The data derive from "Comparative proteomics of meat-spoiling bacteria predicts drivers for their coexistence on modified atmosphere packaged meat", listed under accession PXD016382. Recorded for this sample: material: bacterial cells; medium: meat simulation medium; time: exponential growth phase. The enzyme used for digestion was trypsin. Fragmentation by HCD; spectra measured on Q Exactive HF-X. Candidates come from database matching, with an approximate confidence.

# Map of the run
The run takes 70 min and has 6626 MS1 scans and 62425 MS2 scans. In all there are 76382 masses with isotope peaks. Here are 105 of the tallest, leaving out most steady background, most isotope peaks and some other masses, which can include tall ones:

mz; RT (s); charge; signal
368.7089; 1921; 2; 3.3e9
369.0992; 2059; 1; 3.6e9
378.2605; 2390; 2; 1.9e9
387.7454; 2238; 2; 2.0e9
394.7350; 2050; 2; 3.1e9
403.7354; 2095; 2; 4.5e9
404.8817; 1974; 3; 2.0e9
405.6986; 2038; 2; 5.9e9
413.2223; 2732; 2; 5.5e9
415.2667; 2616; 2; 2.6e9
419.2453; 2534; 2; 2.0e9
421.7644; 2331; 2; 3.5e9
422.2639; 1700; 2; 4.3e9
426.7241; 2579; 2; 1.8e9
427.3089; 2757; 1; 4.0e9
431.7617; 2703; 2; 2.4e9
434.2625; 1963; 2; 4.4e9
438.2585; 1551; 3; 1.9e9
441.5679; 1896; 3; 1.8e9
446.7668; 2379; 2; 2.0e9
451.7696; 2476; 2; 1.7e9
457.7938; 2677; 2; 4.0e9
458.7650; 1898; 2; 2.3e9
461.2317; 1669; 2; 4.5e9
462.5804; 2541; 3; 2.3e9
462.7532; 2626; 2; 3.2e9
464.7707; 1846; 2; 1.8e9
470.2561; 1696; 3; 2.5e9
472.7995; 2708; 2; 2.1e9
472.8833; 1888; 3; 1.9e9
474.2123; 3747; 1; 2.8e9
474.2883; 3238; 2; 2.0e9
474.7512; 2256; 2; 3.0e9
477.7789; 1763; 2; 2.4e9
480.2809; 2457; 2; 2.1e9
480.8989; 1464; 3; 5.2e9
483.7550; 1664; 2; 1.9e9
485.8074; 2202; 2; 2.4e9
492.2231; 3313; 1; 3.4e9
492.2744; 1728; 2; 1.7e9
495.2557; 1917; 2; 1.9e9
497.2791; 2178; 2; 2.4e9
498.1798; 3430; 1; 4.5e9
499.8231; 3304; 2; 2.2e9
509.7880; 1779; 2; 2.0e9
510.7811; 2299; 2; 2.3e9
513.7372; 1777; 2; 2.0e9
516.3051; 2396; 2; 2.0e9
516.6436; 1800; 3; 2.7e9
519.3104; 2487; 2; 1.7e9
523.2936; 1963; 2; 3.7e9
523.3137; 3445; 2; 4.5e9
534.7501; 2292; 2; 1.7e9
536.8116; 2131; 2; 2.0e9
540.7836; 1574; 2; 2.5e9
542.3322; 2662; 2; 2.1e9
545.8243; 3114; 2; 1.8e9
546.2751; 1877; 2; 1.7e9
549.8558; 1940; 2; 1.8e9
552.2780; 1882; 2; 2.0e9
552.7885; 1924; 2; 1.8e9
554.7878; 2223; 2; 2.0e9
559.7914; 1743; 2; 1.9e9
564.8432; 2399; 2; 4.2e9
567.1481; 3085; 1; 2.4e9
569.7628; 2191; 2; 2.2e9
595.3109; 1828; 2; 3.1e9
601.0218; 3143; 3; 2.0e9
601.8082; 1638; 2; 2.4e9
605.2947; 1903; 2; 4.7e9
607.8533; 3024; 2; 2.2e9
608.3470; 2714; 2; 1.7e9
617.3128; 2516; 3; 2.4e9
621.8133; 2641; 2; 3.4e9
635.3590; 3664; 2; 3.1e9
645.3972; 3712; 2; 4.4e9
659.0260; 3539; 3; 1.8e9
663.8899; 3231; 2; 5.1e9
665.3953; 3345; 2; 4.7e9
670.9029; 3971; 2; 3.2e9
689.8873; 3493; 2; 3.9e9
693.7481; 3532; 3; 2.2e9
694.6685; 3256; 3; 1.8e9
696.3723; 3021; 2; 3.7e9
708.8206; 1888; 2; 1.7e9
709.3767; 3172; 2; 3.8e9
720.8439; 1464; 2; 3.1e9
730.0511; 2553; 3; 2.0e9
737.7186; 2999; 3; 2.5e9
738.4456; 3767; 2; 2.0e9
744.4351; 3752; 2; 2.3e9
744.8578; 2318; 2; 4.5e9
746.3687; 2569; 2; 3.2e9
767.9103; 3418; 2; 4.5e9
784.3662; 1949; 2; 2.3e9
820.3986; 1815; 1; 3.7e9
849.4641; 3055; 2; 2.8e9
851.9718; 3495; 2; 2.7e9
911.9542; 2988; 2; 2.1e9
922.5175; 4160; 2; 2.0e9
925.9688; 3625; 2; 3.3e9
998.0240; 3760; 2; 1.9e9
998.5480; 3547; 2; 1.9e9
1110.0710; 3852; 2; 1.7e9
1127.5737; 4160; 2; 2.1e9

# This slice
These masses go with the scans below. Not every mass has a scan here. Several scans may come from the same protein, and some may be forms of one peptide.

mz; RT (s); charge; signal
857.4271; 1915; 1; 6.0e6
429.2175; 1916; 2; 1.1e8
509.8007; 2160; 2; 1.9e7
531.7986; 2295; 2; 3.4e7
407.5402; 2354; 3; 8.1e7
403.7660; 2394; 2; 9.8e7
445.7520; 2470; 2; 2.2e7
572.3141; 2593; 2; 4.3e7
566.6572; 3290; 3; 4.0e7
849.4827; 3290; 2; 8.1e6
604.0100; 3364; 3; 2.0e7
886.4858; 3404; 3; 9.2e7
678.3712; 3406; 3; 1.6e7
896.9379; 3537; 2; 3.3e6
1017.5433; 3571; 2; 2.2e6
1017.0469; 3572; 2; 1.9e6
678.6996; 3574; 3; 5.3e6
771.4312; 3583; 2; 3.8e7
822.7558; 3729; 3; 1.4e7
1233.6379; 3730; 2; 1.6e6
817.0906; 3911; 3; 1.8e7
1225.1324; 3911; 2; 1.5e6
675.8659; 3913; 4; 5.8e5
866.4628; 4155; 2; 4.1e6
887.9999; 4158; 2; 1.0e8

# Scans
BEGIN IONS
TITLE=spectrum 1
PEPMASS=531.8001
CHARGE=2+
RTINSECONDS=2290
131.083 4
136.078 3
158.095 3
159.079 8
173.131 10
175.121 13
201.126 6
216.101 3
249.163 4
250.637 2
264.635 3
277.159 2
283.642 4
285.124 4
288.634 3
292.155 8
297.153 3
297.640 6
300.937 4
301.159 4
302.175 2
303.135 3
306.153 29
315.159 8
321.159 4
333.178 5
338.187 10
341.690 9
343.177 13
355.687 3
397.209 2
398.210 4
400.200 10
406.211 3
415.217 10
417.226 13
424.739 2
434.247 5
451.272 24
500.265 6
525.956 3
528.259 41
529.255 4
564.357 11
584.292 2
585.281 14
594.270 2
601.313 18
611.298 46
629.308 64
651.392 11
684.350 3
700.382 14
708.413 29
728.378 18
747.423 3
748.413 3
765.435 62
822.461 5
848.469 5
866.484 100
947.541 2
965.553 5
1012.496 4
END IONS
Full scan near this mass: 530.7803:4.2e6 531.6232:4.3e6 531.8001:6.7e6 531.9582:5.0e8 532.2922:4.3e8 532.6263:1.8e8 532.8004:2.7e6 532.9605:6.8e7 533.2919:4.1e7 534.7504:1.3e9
Likeliest peptide: no peptide assigned

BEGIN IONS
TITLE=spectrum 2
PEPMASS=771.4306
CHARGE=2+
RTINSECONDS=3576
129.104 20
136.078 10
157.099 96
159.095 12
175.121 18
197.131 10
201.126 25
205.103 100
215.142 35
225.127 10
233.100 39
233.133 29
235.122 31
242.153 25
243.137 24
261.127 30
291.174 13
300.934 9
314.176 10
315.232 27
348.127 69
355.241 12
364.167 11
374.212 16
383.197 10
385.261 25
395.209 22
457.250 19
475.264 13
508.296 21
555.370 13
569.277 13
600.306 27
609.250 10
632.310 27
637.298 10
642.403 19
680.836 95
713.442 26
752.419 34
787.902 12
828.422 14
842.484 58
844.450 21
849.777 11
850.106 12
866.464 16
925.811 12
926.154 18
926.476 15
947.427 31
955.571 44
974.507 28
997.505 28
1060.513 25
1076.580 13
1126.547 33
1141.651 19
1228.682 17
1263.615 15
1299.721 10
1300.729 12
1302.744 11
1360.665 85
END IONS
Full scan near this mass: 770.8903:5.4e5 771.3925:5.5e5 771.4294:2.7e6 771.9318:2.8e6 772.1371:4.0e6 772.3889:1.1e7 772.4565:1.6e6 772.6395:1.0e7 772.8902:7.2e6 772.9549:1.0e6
Likeliest peptide: ELASWIEASGLPIR - 99%
Assignments: [(159.095, "immonium W"), (175.121, "y1"), (215.142, "a2"), (225.127, "b2-H2O"), (243.137, "b2"), (314.176, "b3"), (383.197, "b4-H2O"), (385.261, "y3"), (555.370, "y5"), (569.277, "b5-H2O"), (642.403, "y6"), (713.442, "y7"), (842.484, "y8"), (955.571, "y9"), (1141.651, "y10"), (1228.682, "y11"), (1299.721, "y12"), (1300.729, "y12 isotope")]

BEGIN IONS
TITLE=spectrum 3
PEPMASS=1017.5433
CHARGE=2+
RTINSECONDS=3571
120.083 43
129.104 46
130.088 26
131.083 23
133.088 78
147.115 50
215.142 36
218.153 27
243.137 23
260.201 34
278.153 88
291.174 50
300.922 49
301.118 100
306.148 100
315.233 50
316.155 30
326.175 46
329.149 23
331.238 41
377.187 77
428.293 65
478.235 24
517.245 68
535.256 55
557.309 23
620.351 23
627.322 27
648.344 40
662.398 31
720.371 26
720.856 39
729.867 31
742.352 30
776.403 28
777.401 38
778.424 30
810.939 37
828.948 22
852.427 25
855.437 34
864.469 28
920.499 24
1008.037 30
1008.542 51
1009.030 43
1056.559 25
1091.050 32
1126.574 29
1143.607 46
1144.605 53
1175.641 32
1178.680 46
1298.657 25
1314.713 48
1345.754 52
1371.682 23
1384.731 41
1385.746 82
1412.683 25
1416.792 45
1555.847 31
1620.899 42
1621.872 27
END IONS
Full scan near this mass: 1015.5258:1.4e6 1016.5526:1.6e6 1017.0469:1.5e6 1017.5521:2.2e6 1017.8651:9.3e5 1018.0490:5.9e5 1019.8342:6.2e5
Likeliest peptide: N[+0.9840]GQIGFAGLDVFKEEPLAK - 90%; NGQ[+0.9840]IGFAGLDVFKEEPLAK - 5%
Assignments (top candidate): [(120.083, "immonium F"), (129.104, "y1-H2O"), (130.088, "y1-NH3"), (147.115, "y1"), (218.153, "y2"), (301.118, "b3"), (331.238, "y3"), (428.293, "y4"), (810.939, "y15++"), (852.427, "b16++"), (1008.542, "parent-H2O++"), (1009.030, "parent-NH3++"), (1175.641, "y10"), (1345.754, "y12"), (1416.792, "y13")]

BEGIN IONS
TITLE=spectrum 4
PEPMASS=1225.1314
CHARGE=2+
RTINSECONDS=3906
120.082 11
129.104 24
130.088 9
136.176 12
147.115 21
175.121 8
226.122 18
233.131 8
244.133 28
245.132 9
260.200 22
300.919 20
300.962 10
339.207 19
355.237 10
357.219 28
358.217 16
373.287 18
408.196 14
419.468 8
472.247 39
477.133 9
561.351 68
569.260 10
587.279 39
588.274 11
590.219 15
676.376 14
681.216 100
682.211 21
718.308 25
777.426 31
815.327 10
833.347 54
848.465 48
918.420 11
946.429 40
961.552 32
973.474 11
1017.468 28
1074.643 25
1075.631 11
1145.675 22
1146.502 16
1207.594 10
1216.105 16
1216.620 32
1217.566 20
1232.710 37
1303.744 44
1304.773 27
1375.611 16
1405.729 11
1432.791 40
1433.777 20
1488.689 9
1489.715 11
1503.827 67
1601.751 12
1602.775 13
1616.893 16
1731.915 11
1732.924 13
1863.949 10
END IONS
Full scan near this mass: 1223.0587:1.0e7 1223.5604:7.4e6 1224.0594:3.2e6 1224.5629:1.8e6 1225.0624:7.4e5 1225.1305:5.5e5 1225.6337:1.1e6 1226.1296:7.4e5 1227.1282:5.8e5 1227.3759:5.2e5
Likeliest peptide: DKIDDMDIAEASALLATDGMLIK - 99%
Assignments: [(129.104, "y1-H2O"), (130.088, "y1-NH3"), (147.115, "y1"), (226.122, "b2-H2O"), (244.133, "b2"), (260.200, "y2"), (339.207, "b3-H2O"), (357.219, "b3"), (373.287, "y3"), (472.247, "b4"), (477.133, "internal DDMD"), (561.351, "y5"), (569.260, "b5-H2O"), (587.279, "b5"), (676.376, "y6"), (718.308, "b6"), (777.426, "y7"), (815.327, "b7-H2O"), (833.347, "b7"), (848.465, "y8"), (946.429, "b8"), (961.552, "y9"), (973.474, "b19++"), (1017.468, "b9"), (1074.643, "y10"), (1145.675, "y11"), (1146.502, "b10"), (1216.105, "parent-H2O++"), (1216.620, "parent-NH3++"), (1217.566, "b11"), (1232.710, "y12"), (1303.744, "y13"), (1375.611, "b13"), (1432.791, "y14"), (1488.689, "b14"), (1503.827, "y15"), (1616.893, "y16"), (1731.915, "y17"), (1732.924, "y17 isotope")]

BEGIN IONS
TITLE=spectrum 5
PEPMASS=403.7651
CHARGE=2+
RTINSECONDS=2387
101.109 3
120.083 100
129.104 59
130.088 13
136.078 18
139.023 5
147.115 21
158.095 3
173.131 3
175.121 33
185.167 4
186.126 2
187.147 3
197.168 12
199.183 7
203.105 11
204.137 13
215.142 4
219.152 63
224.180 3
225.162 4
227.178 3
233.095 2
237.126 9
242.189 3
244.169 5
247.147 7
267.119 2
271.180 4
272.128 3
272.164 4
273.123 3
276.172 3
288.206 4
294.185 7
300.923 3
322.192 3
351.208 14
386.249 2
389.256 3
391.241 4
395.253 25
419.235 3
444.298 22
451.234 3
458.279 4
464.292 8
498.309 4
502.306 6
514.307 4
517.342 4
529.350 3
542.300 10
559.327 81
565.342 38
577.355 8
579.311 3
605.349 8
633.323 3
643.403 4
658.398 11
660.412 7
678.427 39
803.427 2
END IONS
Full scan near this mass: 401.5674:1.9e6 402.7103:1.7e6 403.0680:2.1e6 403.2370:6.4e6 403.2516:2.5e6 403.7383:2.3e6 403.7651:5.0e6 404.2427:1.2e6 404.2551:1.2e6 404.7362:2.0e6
Likeliest peptide: KLTLGFK - 99%
Assignments: [(101.109, "a1"), (120.083, "immonium F"), (129.104, "y1-H2O"), (130.088, "y1-NH3"), (147.115, "y1"), (224.180, "b2-H2O"), (225.162, "b2-NH3"), (242.189, "b2"), (272.164, "internal TLG"), (294.185, "y2"), (351.208, "y3"), (395.253, "parent-NH3++"), (419.235, "internal TLGF"), (464.292, "y4"), (565.342, "y5"), (660.412, "b6"), (678.427, "y6")]

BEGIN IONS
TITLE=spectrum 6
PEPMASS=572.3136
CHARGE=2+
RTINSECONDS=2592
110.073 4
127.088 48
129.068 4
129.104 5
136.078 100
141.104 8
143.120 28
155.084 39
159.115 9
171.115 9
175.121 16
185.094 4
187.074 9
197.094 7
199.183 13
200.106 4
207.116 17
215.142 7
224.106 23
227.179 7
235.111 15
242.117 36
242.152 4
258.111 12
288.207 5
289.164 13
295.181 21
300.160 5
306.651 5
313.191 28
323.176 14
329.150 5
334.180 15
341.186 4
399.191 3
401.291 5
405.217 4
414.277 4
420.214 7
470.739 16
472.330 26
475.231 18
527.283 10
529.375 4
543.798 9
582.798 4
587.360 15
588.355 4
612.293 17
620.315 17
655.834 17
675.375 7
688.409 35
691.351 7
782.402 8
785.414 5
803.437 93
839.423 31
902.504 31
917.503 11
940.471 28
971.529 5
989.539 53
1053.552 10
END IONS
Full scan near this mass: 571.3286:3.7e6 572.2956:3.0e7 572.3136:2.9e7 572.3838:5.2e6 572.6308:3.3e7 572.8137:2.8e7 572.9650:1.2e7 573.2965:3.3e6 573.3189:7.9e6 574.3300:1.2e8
Likeliest peptide: GPSVDTDALIR - 99%
Assignments: [(127.088, "a2"), (155.084, "b2"), (175.121, "y1"), (185.094, "internal PS"), (187.074, "internal DA"), (199.183, "internal LI-CO"), (224.106, "b3-H2O"), (227.179, "internal LI"), (242.117, "b3"), (288.207, "y2"), (300.160, "internal DAL"), (313.191, "a4"), (323.176, "b4-H2O"), (341.186, "b4"), (399.191, "internal PSVD"), (401.291, "y3"), (472.330, "y4"), (543.798, "y10++"), (587.360, "y5"), (688.409, "y6"), (803.437, "y7"), (902.504, "y8"), (971.529, "y9-H2O"), (989.539, "y9")]
Looks chimeric with: GLYAAGELTGGLHGENR/3 at m/z 572.30, with b2 171.115, y2 289.164, b3 334.180, b4 405.217, y4 475.231, y5 612.293, y7 782.402, y8 839.423, y9 940.471, y10 1053.552

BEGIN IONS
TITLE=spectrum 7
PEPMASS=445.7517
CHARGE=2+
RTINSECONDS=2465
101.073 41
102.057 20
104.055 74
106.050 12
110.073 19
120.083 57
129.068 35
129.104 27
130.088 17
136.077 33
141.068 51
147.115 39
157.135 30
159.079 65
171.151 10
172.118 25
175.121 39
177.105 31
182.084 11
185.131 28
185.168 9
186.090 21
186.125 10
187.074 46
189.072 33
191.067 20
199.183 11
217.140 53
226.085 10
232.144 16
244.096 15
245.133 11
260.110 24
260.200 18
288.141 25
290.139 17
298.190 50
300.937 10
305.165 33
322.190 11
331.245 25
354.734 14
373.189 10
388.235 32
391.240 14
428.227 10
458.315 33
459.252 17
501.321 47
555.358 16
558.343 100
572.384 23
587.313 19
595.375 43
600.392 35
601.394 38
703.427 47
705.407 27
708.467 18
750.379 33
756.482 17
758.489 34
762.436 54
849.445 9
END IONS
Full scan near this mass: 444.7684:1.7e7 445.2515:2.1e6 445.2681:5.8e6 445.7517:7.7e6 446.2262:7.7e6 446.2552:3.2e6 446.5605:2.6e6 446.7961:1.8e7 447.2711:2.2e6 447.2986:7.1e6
Likeliest peptide: GAGFINVGR - 85%
Assignments: [(101.073, "a2"), (120.083, "immonium F"), (129.068, "b2"), (175.121, "y1"), (186.090, "b3"), (232.144, "y2"), (558.343, "y5"), (705.407, "y6"), (762.436, "y7")]
Looks chimeric with: MGVVLAAAR/2 at m/z 444.27, with b2 189.072, b3 288.141, y4 388.235, y5 501.321, y6 600.392, y8 756.482

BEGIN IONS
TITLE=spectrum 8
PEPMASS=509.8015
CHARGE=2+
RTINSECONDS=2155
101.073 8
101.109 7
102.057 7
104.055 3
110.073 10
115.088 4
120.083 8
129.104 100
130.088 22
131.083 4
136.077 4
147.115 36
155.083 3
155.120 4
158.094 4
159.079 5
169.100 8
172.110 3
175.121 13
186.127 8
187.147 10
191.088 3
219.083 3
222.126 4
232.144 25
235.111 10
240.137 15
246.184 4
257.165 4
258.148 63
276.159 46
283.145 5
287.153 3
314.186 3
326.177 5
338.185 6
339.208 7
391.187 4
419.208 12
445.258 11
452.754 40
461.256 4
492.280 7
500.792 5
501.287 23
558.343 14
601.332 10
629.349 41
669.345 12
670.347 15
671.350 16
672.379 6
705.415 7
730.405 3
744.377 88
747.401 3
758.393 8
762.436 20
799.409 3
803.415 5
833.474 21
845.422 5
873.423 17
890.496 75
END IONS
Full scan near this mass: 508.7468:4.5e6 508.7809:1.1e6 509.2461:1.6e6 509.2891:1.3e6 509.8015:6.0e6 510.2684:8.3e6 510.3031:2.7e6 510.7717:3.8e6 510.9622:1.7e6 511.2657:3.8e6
Relative to scan 7, this peptide measures about 128.10 Da heavier. The peaks in common include that scan's y1, y2, y5, y6 and y7. Shifted by that mass: scan 7's b2 to 257.165 (b3 here), b3 to 314.186 (b4 here).
Likeliest peptide: KGAGFINVGR - 99%
Assignments: [(101.109, "a1"), (120.083, "immonium F"), (158.094, "y1-NH3"), (169.100, "b2-NH3"), (175.121, "y1"), (186.127, "b2"), (222.126, "b5-H2O++"), (232.144, "y2"), (240.137, "b3-NH3"), (257.165, "b3"), (314.186, "b4"), (445.258, "y4"), (461.256, "b5"), (500.792, "parent-H2O++"), (501.287, "parent-NH3++"), (558.343, "y5"), (705.415, "y6"), (762.436, "y7"), (833.474, "y8"), (890.496, "y9")]
Looks chimeric with: DFRPIDEK/2 at m/z 510.27, with y1 147.115, y2 276.159, y3 391.187, b3 419.208, y5 601.332, b5 629.349, b6 744.377, b7 873.423

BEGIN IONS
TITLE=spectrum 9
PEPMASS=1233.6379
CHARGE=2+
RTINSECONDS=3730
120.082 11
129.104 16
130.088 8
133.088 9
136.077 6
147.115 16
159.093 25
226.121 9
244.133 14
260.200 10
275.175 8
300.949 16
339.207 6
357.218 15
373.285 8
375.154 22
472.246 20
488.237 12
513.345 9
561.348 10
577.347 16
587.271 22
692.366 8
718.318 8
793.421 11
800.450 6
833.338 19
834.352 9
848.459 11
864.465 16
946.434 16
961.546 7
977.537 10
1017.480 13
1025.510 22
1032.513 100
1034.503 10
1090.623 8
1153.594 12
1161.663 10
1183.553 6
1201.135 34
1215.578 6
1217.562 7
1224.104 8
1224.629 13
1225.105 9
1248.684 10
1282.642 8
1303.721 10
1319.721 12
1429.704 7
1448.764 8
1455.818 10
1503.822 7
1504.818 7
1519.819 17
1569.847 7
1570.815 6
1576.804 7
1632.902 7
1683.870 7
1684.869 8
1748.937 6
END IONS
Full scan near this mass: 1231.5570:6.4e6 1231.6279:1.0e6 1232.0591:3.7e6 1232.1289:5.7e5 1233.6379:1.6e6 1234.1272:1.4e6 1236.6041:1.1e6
Likeliest peptide: DKIDDMDIAEASALLATDGM[+15.9949]LIK isolated at M+1 - 99%
Assignments: [(129.104, "y1-H2O"), (130.088, "y1-NH3"), (147.115, "y1"), (226.121, "b2-H2O"), (244.133, "b2"), (260.200, "y2"), (339.207, "b3-H2O"), (357.218, "b3"), (373.285, "y3"), (472.246, "b4"), (513.345, "y5-CH4SO"), (577.347, "y5"), (587.271, "b5"), (692.366, "y6"), (718.318, "b6"), (793.421, "y7"), (833.338, "b7"), (864.465, "y8"), (946.434, "b8"), (977.537, "y9"), (1017.480, "b9"), (1090.623, "y10"), (1161.663, "y11"), (1217.562, "b11"), (1224.104, "parent-H2O++"), (1224.629, "parent-NH3++"), (1248.684, "y12"), (1319.721, "y13"), (1448.764, "y14"), (1455.818, "y15-CH4SO"), (1519.819, "y15"), (1632.902, "y16")]

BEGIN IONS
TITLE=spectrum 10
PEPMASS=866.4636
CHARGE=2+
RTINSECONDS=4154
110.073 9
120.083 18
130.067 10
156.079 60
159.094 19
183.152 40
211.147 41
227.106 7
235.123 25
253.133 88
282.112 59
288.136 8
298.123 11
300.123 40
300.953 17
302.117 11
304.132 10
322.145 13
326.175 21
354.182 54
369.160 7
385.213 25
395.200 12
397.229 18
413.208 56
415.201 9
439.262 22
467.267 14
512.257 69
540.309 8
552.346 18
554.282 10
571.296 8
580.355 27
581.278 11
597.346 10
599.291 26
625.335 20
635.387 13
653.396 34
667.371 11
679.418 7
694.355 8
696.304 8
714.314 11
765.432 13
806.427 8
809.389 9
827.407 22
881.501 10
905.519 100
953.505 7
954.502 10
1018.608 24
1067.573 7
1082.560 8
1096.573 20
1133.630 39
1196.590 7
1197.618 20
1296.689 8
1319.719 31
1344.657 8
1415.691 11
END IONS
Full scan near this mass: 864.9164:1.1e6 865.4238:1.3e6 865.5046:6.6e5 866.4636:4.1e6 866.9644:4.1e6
Likeliest peptide: DSPLWDLPEVLITPH - 99%
Assignments: [(110.073, "immonium H"), (156.079, "y1"), (159.094, "immonium W"), (183.152, "internal PL-CO"), (211.147, "internal PL"), (227.106, "internal PE"), (235.123, "y2-H2O"), (253.133, "y2"), (282.112, "b3-H2O"), (300.123, "b3"), (302.117, "internal WD"), (326.175, "internal DLP"), (354.182, "y3"), (385.213, "a4"), (395.200, "b4-H2O"), (397.229, "internal PLW"), (413.208, "b4"), (415.201, "internal LWD"), (439.262, "internal LPEV"), (467.267, "y4"), (512.257, "internal PLWD"), (552.346, "internal PEVLI"), (571.296, "a5"), (580.355, "y5"), (581.278, "b5-H2O"), (599.291, "b5"), (653.396, "internal PEVLIT"), (679.418, "y6"), (696.304, "b6-H2O"), (714.314, "b6"), (765.432, "y13++"), (809.389, "b7-H2O"), (827.407, "b7"), (905.519, "y8"), (1018.608, "y9"), (1133.630, "y10"), (1319.719, "y11")]

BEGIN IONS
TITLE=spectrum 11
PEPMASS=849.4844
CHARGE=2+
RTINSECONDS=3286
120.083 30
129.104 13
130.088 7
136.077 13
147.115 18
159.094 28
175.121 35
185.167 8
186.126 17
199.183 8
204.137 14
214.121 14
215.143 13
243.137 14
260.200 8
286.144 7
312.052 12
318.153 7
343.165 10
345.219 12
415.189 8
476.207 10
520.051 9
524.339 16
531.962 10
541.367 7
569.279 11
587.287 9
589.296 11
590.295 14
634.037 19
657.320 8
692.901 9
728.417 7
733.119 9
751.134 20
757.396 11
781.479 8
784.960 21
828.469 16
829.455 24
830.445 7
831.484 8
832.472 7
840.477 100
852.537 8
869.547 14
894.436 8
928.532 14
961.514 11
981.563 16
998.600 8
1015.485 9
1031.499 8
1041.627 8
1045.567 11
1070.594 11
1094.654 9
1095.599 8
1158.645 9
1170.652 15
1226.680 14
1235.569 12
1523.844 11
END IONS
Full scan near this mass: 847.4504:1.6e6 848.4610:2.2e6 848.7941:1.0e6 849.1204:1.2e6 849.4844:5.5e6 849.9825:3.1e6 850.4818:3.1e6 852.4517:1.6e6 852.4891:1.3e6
Compared with scan 2, this peptide measures about 156.11 Da heavier. Shared peaks include that scan's b2 and y1. Shifted by that mass: scan 2's y3 to 541.367 (y4 here), y7 to 869.547 (y8 here), y8 to 998.600 (y9 here).
Likeliest peptide: ELASWIEASGLPIRR - 99%
Assignments: [(159.094, "immonium W"), (175.121, "y1"), (215.143, "a2"), (243.137, "b2"), (524.339, "y4-NH3"), (541.367, "y4"), (569.279, "b5-H2O"), (587.287, "b5"), (692.901, "y12++"), (728.417, "y13++"), (781.479, "y7-NH3"), (784.960, "y14++"), (840.477, "parent-H2O++"), (869.547, "y8"), (981.563, "y9-NH3"), (998.600, "y9"), (1094.654, "y10-NH3"), (1523.844, "b14")]
Looks chimeric with: VGEEIEIVGINEAPTK/2 at m/z 849.46, with y1 147.115, b3 286.144, y3 345.219, b4 415.189, b6 657.320, y8 829.455, y11 1170.652

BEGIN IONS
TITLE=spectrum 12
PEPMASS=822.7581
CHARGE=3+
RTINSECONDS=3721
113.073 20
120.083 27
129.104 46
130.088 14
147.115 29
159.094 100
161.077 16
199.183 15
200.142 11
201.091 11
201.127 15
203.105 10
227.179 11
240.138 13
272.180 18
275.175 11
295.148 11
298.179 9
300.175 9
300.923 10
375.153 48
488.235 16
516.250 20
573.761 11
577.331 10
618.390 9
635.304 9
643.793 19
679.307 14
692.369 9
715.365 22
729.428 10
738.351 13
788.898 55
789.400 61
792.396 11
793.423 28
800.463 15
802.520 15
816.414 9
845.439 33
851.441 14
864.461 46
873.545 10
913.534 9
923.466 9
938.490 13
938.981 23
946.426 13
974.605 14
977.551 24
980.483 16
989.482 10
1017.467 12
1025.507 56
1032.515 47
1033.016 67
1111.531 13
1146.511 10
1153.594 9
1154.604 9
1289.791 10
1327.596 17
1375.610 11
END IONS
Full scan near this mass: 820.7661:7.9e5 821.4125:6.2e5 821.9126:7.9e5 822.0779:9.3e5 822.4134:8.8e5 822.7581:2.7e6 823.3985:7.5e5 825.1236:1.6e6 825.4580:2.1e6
Likeliest peptide: DKIDDMDIAEASALLATDGM[+15.9949]LIK isolated at M+1 - 99%
Assignments: [(129.104, "y1-H2O"), (130.088, "y1-NH3"), (147.115, "y1"), (573.761, "b10++"), (577.331, "y5"), (643.793, "b12-H2O++"), (679.307, "b13-H2O++"), (692.369, "y6"), (792.396, "b15-H2O++"), (793.423, "y7"), (800.463, "y8-CH4SO"), (816.414, "parent-H2O+++"), (864.461, "y8"), (946.426, "b8"), (977.551, "y9"), (1017.467, "b9"), (1146.511, "b10"), (1375.610, "b13")]

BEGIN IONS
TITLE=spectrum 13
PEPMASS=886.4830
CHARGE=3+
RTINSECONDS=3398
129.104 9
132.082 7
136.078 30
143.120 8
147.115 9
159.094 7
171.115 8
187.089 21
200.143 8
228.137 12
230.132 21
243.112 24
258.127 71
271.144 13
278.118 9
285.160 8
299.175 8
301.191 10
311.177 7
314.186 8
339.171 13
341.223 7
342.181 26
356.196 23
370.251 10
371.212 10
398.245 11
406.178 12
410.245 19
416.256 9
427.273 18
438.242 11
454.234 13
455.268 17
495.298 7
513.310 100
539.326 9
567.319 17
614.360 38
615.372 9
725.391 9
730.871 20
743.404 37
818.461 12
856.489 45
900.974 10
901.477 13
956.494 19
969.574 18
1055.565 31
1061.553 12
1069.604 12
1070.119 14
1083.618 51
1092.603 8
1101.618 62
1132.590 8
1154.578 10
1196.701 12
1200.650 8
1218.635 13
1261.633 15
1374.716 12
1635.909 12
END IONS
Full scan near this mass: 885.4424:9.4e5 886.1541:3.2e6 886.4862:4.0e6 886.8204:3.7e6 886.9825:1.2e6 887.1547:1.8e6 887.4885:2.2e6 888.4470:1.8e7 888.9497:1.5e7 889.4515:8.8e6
Likeliest peptide: AWLDENKVVYNQINLLETPPTAK isolated at M+1 - 95%
Assignments: [(129.104, "y1-H2O"), (136.078, "immonium Y"), (147.115, "y1"), (159.094, "immonium W"), (200.143, "y2-H2O"), (228.137, "internal IN"), (230.132, "a2"), (243.112, "internal NQ"), (258.127, "b2"), (278.118, "internal YN"), (301.191, "y3-H2O"), (341.223, "internal INL"), (356.196, "internal NQI"), (371.212, "b3"), (398.245, "y4-H2O"), (406.178, "internal YNQ"), (416.256, "y4"), (495.298, "y5-H2O"), (513.310, "y5"), (614.360, "y6"), (725.391, "y7-H2O"), (730.871, "b12++"), (743.404, "y7"), (856.489, "y8"), (900.974, "b15++"), (901.477, "b15++ isotope"), (956.494, "b8"), (969.574, "y9"), (1055.565, "b9"), (1083.618, "y10"), (1196.701, "y11"), (1218.635, "b10")]

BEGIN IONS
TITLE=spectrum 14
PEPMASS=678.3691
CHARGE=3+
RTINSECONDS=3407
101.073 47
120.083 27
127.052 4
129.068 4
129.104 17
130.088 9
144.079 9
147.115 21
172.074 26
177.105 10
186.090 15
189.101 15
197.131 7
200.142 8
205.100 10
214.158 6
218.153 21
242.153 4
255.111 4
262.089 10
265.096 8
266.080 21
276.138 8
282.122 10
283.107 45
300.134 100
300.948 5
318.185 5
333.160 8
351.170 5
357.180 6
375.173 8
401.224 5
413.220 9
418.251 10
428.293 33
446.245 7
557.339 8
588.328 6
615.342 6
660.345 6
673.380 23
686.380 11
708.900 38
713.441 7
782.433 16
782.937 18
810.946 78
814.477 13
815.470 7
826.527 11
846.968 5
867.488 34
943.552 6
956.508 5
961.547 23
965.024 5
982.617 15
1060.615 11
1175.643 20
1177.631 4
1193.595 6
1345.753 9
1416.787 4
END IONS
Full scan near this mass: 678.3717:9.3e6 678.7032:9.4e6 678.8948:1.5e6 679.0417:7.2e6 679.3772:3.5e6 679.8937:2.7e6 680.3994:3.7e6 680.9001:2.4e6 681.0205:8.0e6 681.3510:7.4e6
Compared with scan 3, this peptide measures about 0.99 Da lighter. Recurring here: scan 3's y1, y2, y4, y10, y12, y13 and y15++. Shifted by that mass: scan 3's b3 to 300.134.
Likeliest peptide: NGQIGFAGLDVFKEEPLAK - 99%
Assignments: [(101.073, "immonium Q"), (120.083, "immonium F"), (129.068, "internal AG"), (129.104, "y1-H2O"), (130.088, "y1-NH3"), (144.079, "a2"), (147.115, "y1"), (172.074, "b2"), (177.105, "internal GF-CO"), (186.090, "internal GQ"), (200.142, "y2-H2O"), (205.100, "internal GF"), (214.158, "internal QI-CO"), (218.153, "y2"), (242.153, "internal QI"), (276.138, "internal GFA"), (282.122, "b3-H2O"), (283.107, "b3-NH3"), (300.134, "b3"), (318.185, "internal IGF"), (333.160, "internal GFAG"), (357.180, "internal AGLD"), (413.220, "b4"), (428.293, "y4"), (446.245, "internal QIGF"), (557.339, "y5"), (588.328, "y10++"), (673.380, "y12++"), (686.380, "y6"), (708.900, "y13++"), (782.433, "y14++"), (782.937, "y14++ isotope"), (810.946, "y15++"), (814.477, "y7"), (867.488, "y16++"), (961.547, "y8"), (1060.615, "y9"), (1175.643, "y10"), (1345.753, "y12"), (1416.787, "y13")]
Looks chimeric with: M[+15.9949]NLGVLTLNIPR/2 at m/z 678.89, with b2 262.089, b3 375.173, y6 713.441, y7 826.527, y9 982.617

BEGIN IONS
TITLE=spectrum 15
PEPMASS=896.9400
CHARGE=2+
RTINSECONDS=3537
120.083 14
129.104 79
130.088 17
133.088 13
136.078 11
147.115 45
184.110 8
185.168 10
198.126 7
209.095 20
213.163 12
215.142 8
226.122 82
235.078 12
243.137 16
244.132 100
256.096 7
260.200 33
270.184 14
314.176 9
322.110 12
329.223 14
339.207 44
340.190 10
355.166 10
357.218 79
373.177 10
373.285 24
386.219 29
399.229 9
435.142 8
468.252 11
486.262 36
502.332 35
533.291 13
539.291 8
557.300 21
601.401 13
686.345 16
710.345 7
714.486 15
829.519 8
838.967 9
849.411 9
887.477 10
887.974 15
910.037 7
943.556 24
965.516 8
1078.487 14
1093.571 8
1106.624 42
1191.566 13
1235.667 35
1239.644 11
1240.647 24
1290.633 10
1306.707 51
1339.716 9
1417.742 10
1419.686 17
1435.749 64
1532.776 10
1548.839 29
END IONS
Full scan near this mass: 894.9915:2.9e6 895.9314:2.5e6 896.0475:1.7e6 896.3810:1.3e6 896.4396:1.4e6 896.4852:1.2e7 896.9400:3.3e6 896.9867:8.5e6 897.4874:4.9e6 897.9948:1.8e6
Likeliest peptide: no confident match

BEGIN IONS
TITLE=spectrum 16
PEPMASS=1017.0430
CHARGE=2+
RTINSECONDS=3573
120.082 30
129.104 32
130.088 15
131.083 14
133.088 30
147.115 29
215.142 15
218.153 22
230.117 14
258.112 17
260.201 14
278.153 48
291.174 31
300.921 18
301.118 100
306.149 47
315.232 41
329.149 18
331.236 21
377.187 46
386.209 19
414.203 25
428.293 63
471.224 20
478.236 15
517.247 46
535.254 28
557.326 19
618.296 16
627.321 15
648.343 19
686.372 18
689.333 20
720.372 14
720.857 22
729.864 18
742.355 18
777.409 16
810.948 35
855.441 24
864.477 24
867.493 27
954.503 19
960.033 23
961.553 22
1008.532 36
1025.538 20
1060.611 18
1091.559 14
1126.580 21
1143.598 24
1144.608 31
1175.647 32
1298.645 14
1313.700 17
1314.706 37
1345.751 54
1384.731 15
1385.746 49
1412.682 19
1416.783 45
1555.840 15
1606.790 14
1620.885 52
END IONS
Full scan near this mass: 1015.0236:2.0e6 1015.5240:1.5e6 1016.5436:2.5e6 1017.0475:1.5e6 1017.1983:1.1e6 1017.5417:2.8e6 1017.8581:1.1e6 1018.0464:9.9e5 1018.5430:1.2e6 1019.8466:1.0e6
Same neutral mass as scan 14, in a different charge state, but 3 min later. Shared peaks include scan 14's y6, y8, y9, y10, y12, y13, y15++ and y16++.
Likeliest peptide: NGQIGFAGLDVFKEEPLAK - 90%
Assignments: [(120.082, "immonium F"), (129.104, "y1-H2O"), (130.088, "y1-NH3"), (147.115, "y1"), (218.153, "y2"), (331.236, "y3"), (428.293, "y4"), (557.326, "y5"), (686.372, "y6"), (810.948, "y15++"), (867.493, "y16++"), (960.033, "y18++"), (961.553, "y8"), (1008.532, "parent-NH3++"), (1060.611, "y9"), (1175.647, "y10"), (1345.751, "y12"), (1416.783, "y13"), (1620.885, "y15")]

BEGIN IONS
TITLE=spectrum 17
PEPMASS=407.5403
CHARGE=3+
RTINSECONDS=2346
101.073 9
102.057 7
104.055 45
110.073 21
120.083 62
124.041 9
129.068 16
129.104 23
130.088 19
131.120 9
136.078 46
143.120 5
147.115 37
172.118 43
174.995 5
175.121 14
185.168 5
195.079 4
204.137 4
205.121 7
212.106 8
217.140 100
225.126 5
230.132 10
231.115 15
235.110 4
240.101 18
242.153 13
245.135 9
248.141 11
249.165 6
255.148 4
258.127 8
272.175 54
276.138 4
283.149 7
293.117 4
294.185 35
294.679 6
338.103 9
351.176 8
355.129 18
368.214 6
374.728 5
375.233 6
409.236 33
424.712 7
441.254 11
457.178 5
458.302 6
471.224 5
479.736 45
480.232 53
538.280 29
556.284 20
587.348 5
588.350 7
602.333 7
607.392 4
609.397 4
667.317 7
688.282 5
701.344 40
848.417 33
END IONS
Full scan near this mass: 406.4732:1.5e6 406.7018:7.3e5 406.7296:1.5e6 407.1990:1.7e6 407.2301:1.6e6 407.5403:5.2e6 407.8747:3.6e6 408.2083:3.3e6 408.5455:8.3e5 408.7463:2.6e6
Likeliest peptide: MIQFYEHPR - 99%
Assignments: [(101.073, "immonium Q"), (102.057, "immonium E"), (104.055, "immonium M"), (110.073, "immonium H"), (120.083, "immonium F"), (136.078, "immonium Y"), (175.121, "y1"), (205.121, "y3++"), (217.140, "a2"), (242.153, "internal IQ"), (245.135, "b2"), (248.141, "internal QF-CO"), (255.148, "y2-NH3"), (272.175, "y2"), (276.138, "internal QF"), (293.117, "internal YE"), (351.176, "y5++"), (409.236, "y3"), (424.712, "y6++"), (479.736, "y7-H2O++"), (480.232, "y7-NH3++"), (538.280, "y4"), (701.344, "y5"), (848.417, "y6")]

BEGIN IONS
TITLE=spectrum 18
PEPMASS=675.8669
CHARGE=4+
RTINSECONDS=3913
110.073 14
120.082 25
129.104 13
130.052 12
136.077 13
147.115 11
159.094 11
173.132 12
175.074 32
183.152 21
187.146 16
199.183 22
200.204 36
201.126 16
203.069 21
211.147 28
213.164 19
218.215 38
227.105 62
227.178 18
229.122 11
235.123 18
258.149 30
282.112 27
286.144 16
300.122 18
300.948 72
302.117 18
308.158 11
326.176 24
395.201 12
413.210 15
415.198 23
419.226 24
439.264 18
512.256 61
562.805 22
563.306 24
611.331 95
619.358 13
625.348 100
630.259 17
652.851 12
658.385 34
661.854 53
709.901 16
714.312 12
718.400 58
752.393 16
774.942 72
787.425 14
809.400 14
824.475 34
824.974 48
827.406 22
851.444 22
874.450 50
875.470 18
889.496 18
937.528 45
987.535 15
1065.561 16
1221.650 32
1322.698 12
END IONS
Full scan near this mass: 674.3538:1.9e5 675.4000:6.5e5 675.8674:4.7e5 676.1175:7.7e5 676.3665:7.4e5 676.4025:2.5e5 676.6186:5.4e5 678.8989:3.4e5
Relative to scan 10, this peptide measures about 968.53 Da heavier. Shared peaks include scan 10's b3, b4, b6 and b7. Shifted by that mass: that scan's y2 to 1221.650 (y11 here), y3 to 1322.698 (y12 here).
Likeliest peptide: DSPLWDLPEVLITPHISGVAEHFK - 99%
Assignments: [(110.073, "immonium H"), (120.082, "immonium F"), (129.104, "y1-H2O"), (147.115, "y1"), (159.094, "immonium W"), (173.132, "internal IS-CO"), (175.074, "a2"), (183.152, "internal PL-CO"), (199.183, "internal LI-CO"), (201.126, "internal IS"), (203.069, "b2"), (211.147, "internal PL"), (213.164, "internal VL"), (227.105, "internal PE"), (227.178, "internal LI"), (229.122, "internal DL"), (235.123, "internal PH"), (258.149, "internal ISG"), (282.112, "b3-H2O"), (300.122, "b3"), (302.117, "internal WD"), (326.176, "internal DLP"), (395.201, "b4-H2O"), (413.210, "b4"), (439.264, "internal LPEV"), (512.256, "internal PLWD"), (562.805, "y10++"), (563.306, "y10++ isotope"), (611.331, "y11++"), (625.348, "y17+++"), (652.851, "y12-H2O++"), (661.854, "y12++"), (714.312, "b6"), (718.400, "y13++"), (774.942, "y14++"), (787.425, "y7"), (809.400, "b7-H2O"), (824.475, "y15++"), (824.974, "y15++ isotope"), (827.406, "b7"), (874.450, "y8"), (937.528, "y17++"), (987.535, "y9"), (1221.650, "y11"), (1322.698, "y12")]

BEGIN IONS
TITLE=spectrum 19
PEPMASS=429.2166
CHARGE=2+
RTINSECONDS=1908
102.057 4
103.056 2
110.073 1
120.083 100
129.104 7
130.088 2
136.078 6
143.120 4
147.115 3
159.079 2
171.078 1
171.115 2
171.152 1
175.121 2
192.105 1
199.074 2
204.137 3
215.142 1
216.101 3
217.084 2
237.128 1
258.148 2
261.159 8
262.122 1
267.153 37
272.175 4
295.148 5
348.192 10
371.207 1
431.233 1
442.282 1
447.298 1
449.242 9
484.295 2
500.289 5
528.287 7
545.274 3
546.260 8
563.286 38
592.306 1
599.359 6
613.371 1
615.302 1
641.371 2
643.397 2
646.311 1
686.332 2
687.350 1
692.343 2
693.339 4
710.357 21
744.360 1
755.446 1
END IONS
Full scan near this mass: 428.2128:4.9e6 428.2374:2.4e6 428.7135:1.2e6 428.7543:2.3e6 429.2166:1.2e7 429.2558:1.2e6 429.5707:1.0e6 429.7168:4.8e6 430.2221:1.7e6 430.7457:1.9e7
Likeliest peptide: FFNTSGGK - 99%
Assignments: [(120.083, "immonium F"), (129.104, "y1-H2O"), (130.088, "y1-NH3"), (147.115, "y1"), (204.137, "y2"), (216.101, "internal NT"), (261.159, "y3"), (262.122, "internal FN"), (267.153, "a2"), (295.148, "b2"), (348.192, "y4"), (431.233, "y5-H2O"), (449.242, "y5"), (545.274, "y6-H2O"), (546.260, "y6-NH3"), (563.286, "y6"), (692.343, "y7-H2O"), (710.357, "y7")]
Looks chimeric with: TGVVVEPR/2 at m/z 428.75, with b2 159.079, y1 175.121, b3 258.148, y2 272.175, y4 500.289, y5 599.359, y7 755.446

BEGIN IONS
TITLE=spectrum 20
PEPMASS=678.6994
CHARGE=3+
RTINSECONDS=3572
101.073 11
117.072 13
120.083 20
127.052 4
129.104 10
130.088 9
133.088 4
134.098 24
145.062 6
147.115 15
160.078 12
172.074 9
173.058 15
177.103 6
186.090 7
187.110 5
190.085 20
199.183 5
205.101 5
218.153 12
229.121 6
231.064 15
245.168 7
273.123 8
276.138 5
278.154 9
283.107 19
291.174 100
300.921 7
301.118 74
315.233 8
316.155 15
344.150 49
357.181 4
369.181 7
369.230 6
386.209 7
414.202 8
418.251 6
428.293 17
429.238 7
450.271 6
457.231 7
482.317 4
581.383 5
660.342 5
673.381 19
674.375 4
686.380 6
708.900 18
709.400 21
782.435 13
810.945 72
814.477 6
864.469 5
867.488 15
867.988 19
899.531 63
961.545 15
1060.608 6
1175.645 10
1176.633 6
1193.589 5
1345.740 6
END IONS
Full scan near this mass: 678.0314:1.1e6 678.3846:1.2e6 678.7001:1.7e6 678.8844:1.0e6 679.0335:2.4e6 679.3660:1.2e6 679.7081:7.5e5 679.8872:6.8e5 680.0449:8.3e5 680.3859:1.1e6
The same neutral mass as scan 3, in a different charge state and at about the same time. The peaks in common include that scan's b3, y1, y2, y4, y10 and y15++.
Likeliest peptide: N[+0.9840]GQIGFAGLDVFKEEPLAK - 98%
Assignments: [(101.073, "immonium Q"), (120.083, "immonium F"), (129.104, "y1-H2O"), (130.088, "y1-NH3"), (145.062, "a2"), (147.115, "y1"), (173.058, "b2"), (177.103, "internal GF-CO"), (186.090, "internal GQ"), (205.101, "internal GF"), (218.153, "y2"), (229.121, "internal LD"), (273.123, "a3"), (276.138, "internal GFA"), (283.107, "b3-H2O"), (301.118, "b3"), (357.181, "internal AGLD"), (386.209, "a4"), (414.202, "b4"), (428.293, "y4"), (673.381, "y12++"), (686.380, "y6"), (708.900, "y13++"), (709.400, "y13++ isotope"), (782.435, "y14++"), (810.945, "y15++"), (814.477, "y7"), (867.488, "y16++"), (867.988, "y16++ isotope"), (961.545, "y8"), (1060.608, "y9"), (1175.645, "y10")]

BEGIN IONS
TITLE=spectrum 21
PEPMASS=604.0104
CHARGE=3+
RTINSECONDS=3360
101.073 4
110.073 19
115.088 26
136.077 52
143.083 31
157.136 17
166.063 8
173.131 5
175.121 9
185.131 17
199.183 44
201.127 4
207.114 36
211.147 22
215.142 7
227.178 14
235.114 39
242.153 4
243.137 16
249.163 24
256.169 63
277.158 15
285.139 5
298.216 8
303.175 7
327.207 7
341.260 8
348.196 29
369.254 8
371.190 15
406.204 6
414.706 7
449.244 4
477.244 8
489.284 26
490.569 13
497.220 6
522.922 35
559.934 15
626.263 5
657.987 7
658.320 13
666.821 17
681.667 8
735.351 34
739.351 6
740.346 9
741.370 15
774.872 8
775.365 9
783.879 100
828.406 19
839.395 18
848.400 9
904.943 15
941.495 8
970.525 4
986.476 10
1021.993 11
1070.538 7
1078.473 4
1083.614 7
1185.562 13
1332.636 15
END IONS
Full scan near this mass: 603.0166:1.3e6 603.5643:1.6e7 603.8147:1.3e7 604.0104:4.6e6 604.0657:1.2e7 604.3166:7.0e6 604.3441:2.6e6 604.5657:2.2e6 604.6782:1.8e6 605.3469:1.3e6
Likeliest peptide: ISQGELVIQQMSHLVK - 35%
Assignments: [(110.073, "immonium H"), (173.131, "a2"), (201.127, "b2"), (477.244, "y8-NH3++"), (970.525, "y8"), (1083.614, "y9")]

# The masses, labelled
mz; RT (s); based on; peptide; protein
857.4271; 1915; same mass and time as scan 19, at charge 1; FFNTSGGK; Arsenate reductase family protein (A0AAW9JY41)
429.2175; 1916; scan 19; FFNTSGGK; Arsenate reductase family protein (A0AAW9JY41)
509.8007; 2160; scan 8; KGAGFINVGR; Phosphoglycerate dehydrogenase (A0AAW9JXY9)
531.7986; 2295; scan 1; unassigned; -
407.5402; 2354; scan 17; MIQFYEHPR; Arsenate reductase family protein (A0AAW9JY41)
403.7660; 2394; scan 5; KLTLGFK; Arsenate reductase family protein (A0AAW9JY41)
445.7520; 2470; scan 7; GAGFINVGR; Phosphoglycerate dehydrogenase (A0AAW9JXY9)
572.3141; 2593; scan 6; GPSVDTDALIR; Phosphoglycerate dehydrogenase (A0AAW9JXY9)
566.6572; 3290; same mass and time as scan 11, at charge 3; ELASWIEASGLPIRR; Arsenate reductase family protein (A0AAW9JY41)
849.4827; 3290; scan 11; ELASWIEASGLPIRR; Arsenate reductase family protein (A0AAW9JY41)
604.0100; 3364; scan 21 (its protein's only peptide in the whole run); ISQGELVIQQMSHLVK (only a guess); Uncharacterized protein (A0AAW9K6T1), if the peptide is right (rests on one peptide)
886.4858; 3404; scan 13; AWLDENKVVYNQINLLETPPTAK isolated at M+1; Arsenate reductase family protein (A0AAW9JY41)
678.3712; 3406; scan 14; NGQIGFAGLDVFKEEPLAK; Phosphoglycerate dehydrogenase (A0AAW9JXY9)
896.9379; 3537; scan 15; unassigned; -
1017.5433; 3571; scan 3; N[+0.9840]GQIGFAGLDVFKEEPLAK (site uncertain); Phosphoglycerate dehydrogenase (A0AAW9JXY9)
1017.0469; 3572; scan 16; NGQIGFAGLDVFKEEPLAK; Phosphoglycerate dehydrogenase (A0AAW9JXY9)
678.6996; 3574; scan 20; N[+0.9840]GQIGFAGLDVFKEEPLAK; Phosphoglycerate dehydrogenase (A0AAW9JXY9)
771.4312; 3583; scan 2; ELASWIEASGLPIR; Arsenate reductase family protein (A0AAW9JY41)
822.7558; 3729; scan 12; DKIDDMDIAEASALLATDGM[+15.9949]LIK isolated at M+1; Arsenate reductase family protein (A0AAW9JY41)
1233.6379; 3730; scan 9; DKIDDMDIAEASALLATDGM[+15.9949]LIK isolated at M+1; Arsenate reductase family protein (A0AAW9JY41)
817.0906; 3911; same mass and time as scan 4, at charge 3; DKIDDMDIAEASALLATDGMLIK; Arsenate reductase family protein (A0AAW9JY41)
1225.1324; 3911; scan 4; DKIDDMDIAEASALLATDGMLIK; Arsenate reductase family protein (A0AAW9JY41)
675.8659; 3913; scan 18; DSPLWDLPEVLITPHISGVAEHFK; Phosphoglycerate dehydrogenase (A0AAW9JXY9)
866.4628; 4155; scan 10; DSPLWDLPEVLITPH; Phosphoglycerate dehydrogenase (A0AAW9JXY9)
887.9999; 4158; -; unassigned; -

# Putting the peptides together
- Scans 2, 4, 5, 9, 11, 12, 13, 17 and 19: 7 peptides of Arsenate reductase family protein (RAK27_00465, A0AAW9JY41). These scans cover residues 1-9, 18-63, 71-93 and 102-108 of its 117 residues.
- Scans 3, 6, 7, 8, 10, 14, 16, 18 and 20: 6 peptides of Phosphoglycerate dehydrogenase (RAK27_02710, A0AAW9JXY9). These scans cover residues 223-243 and 247-289 of its 320 residues.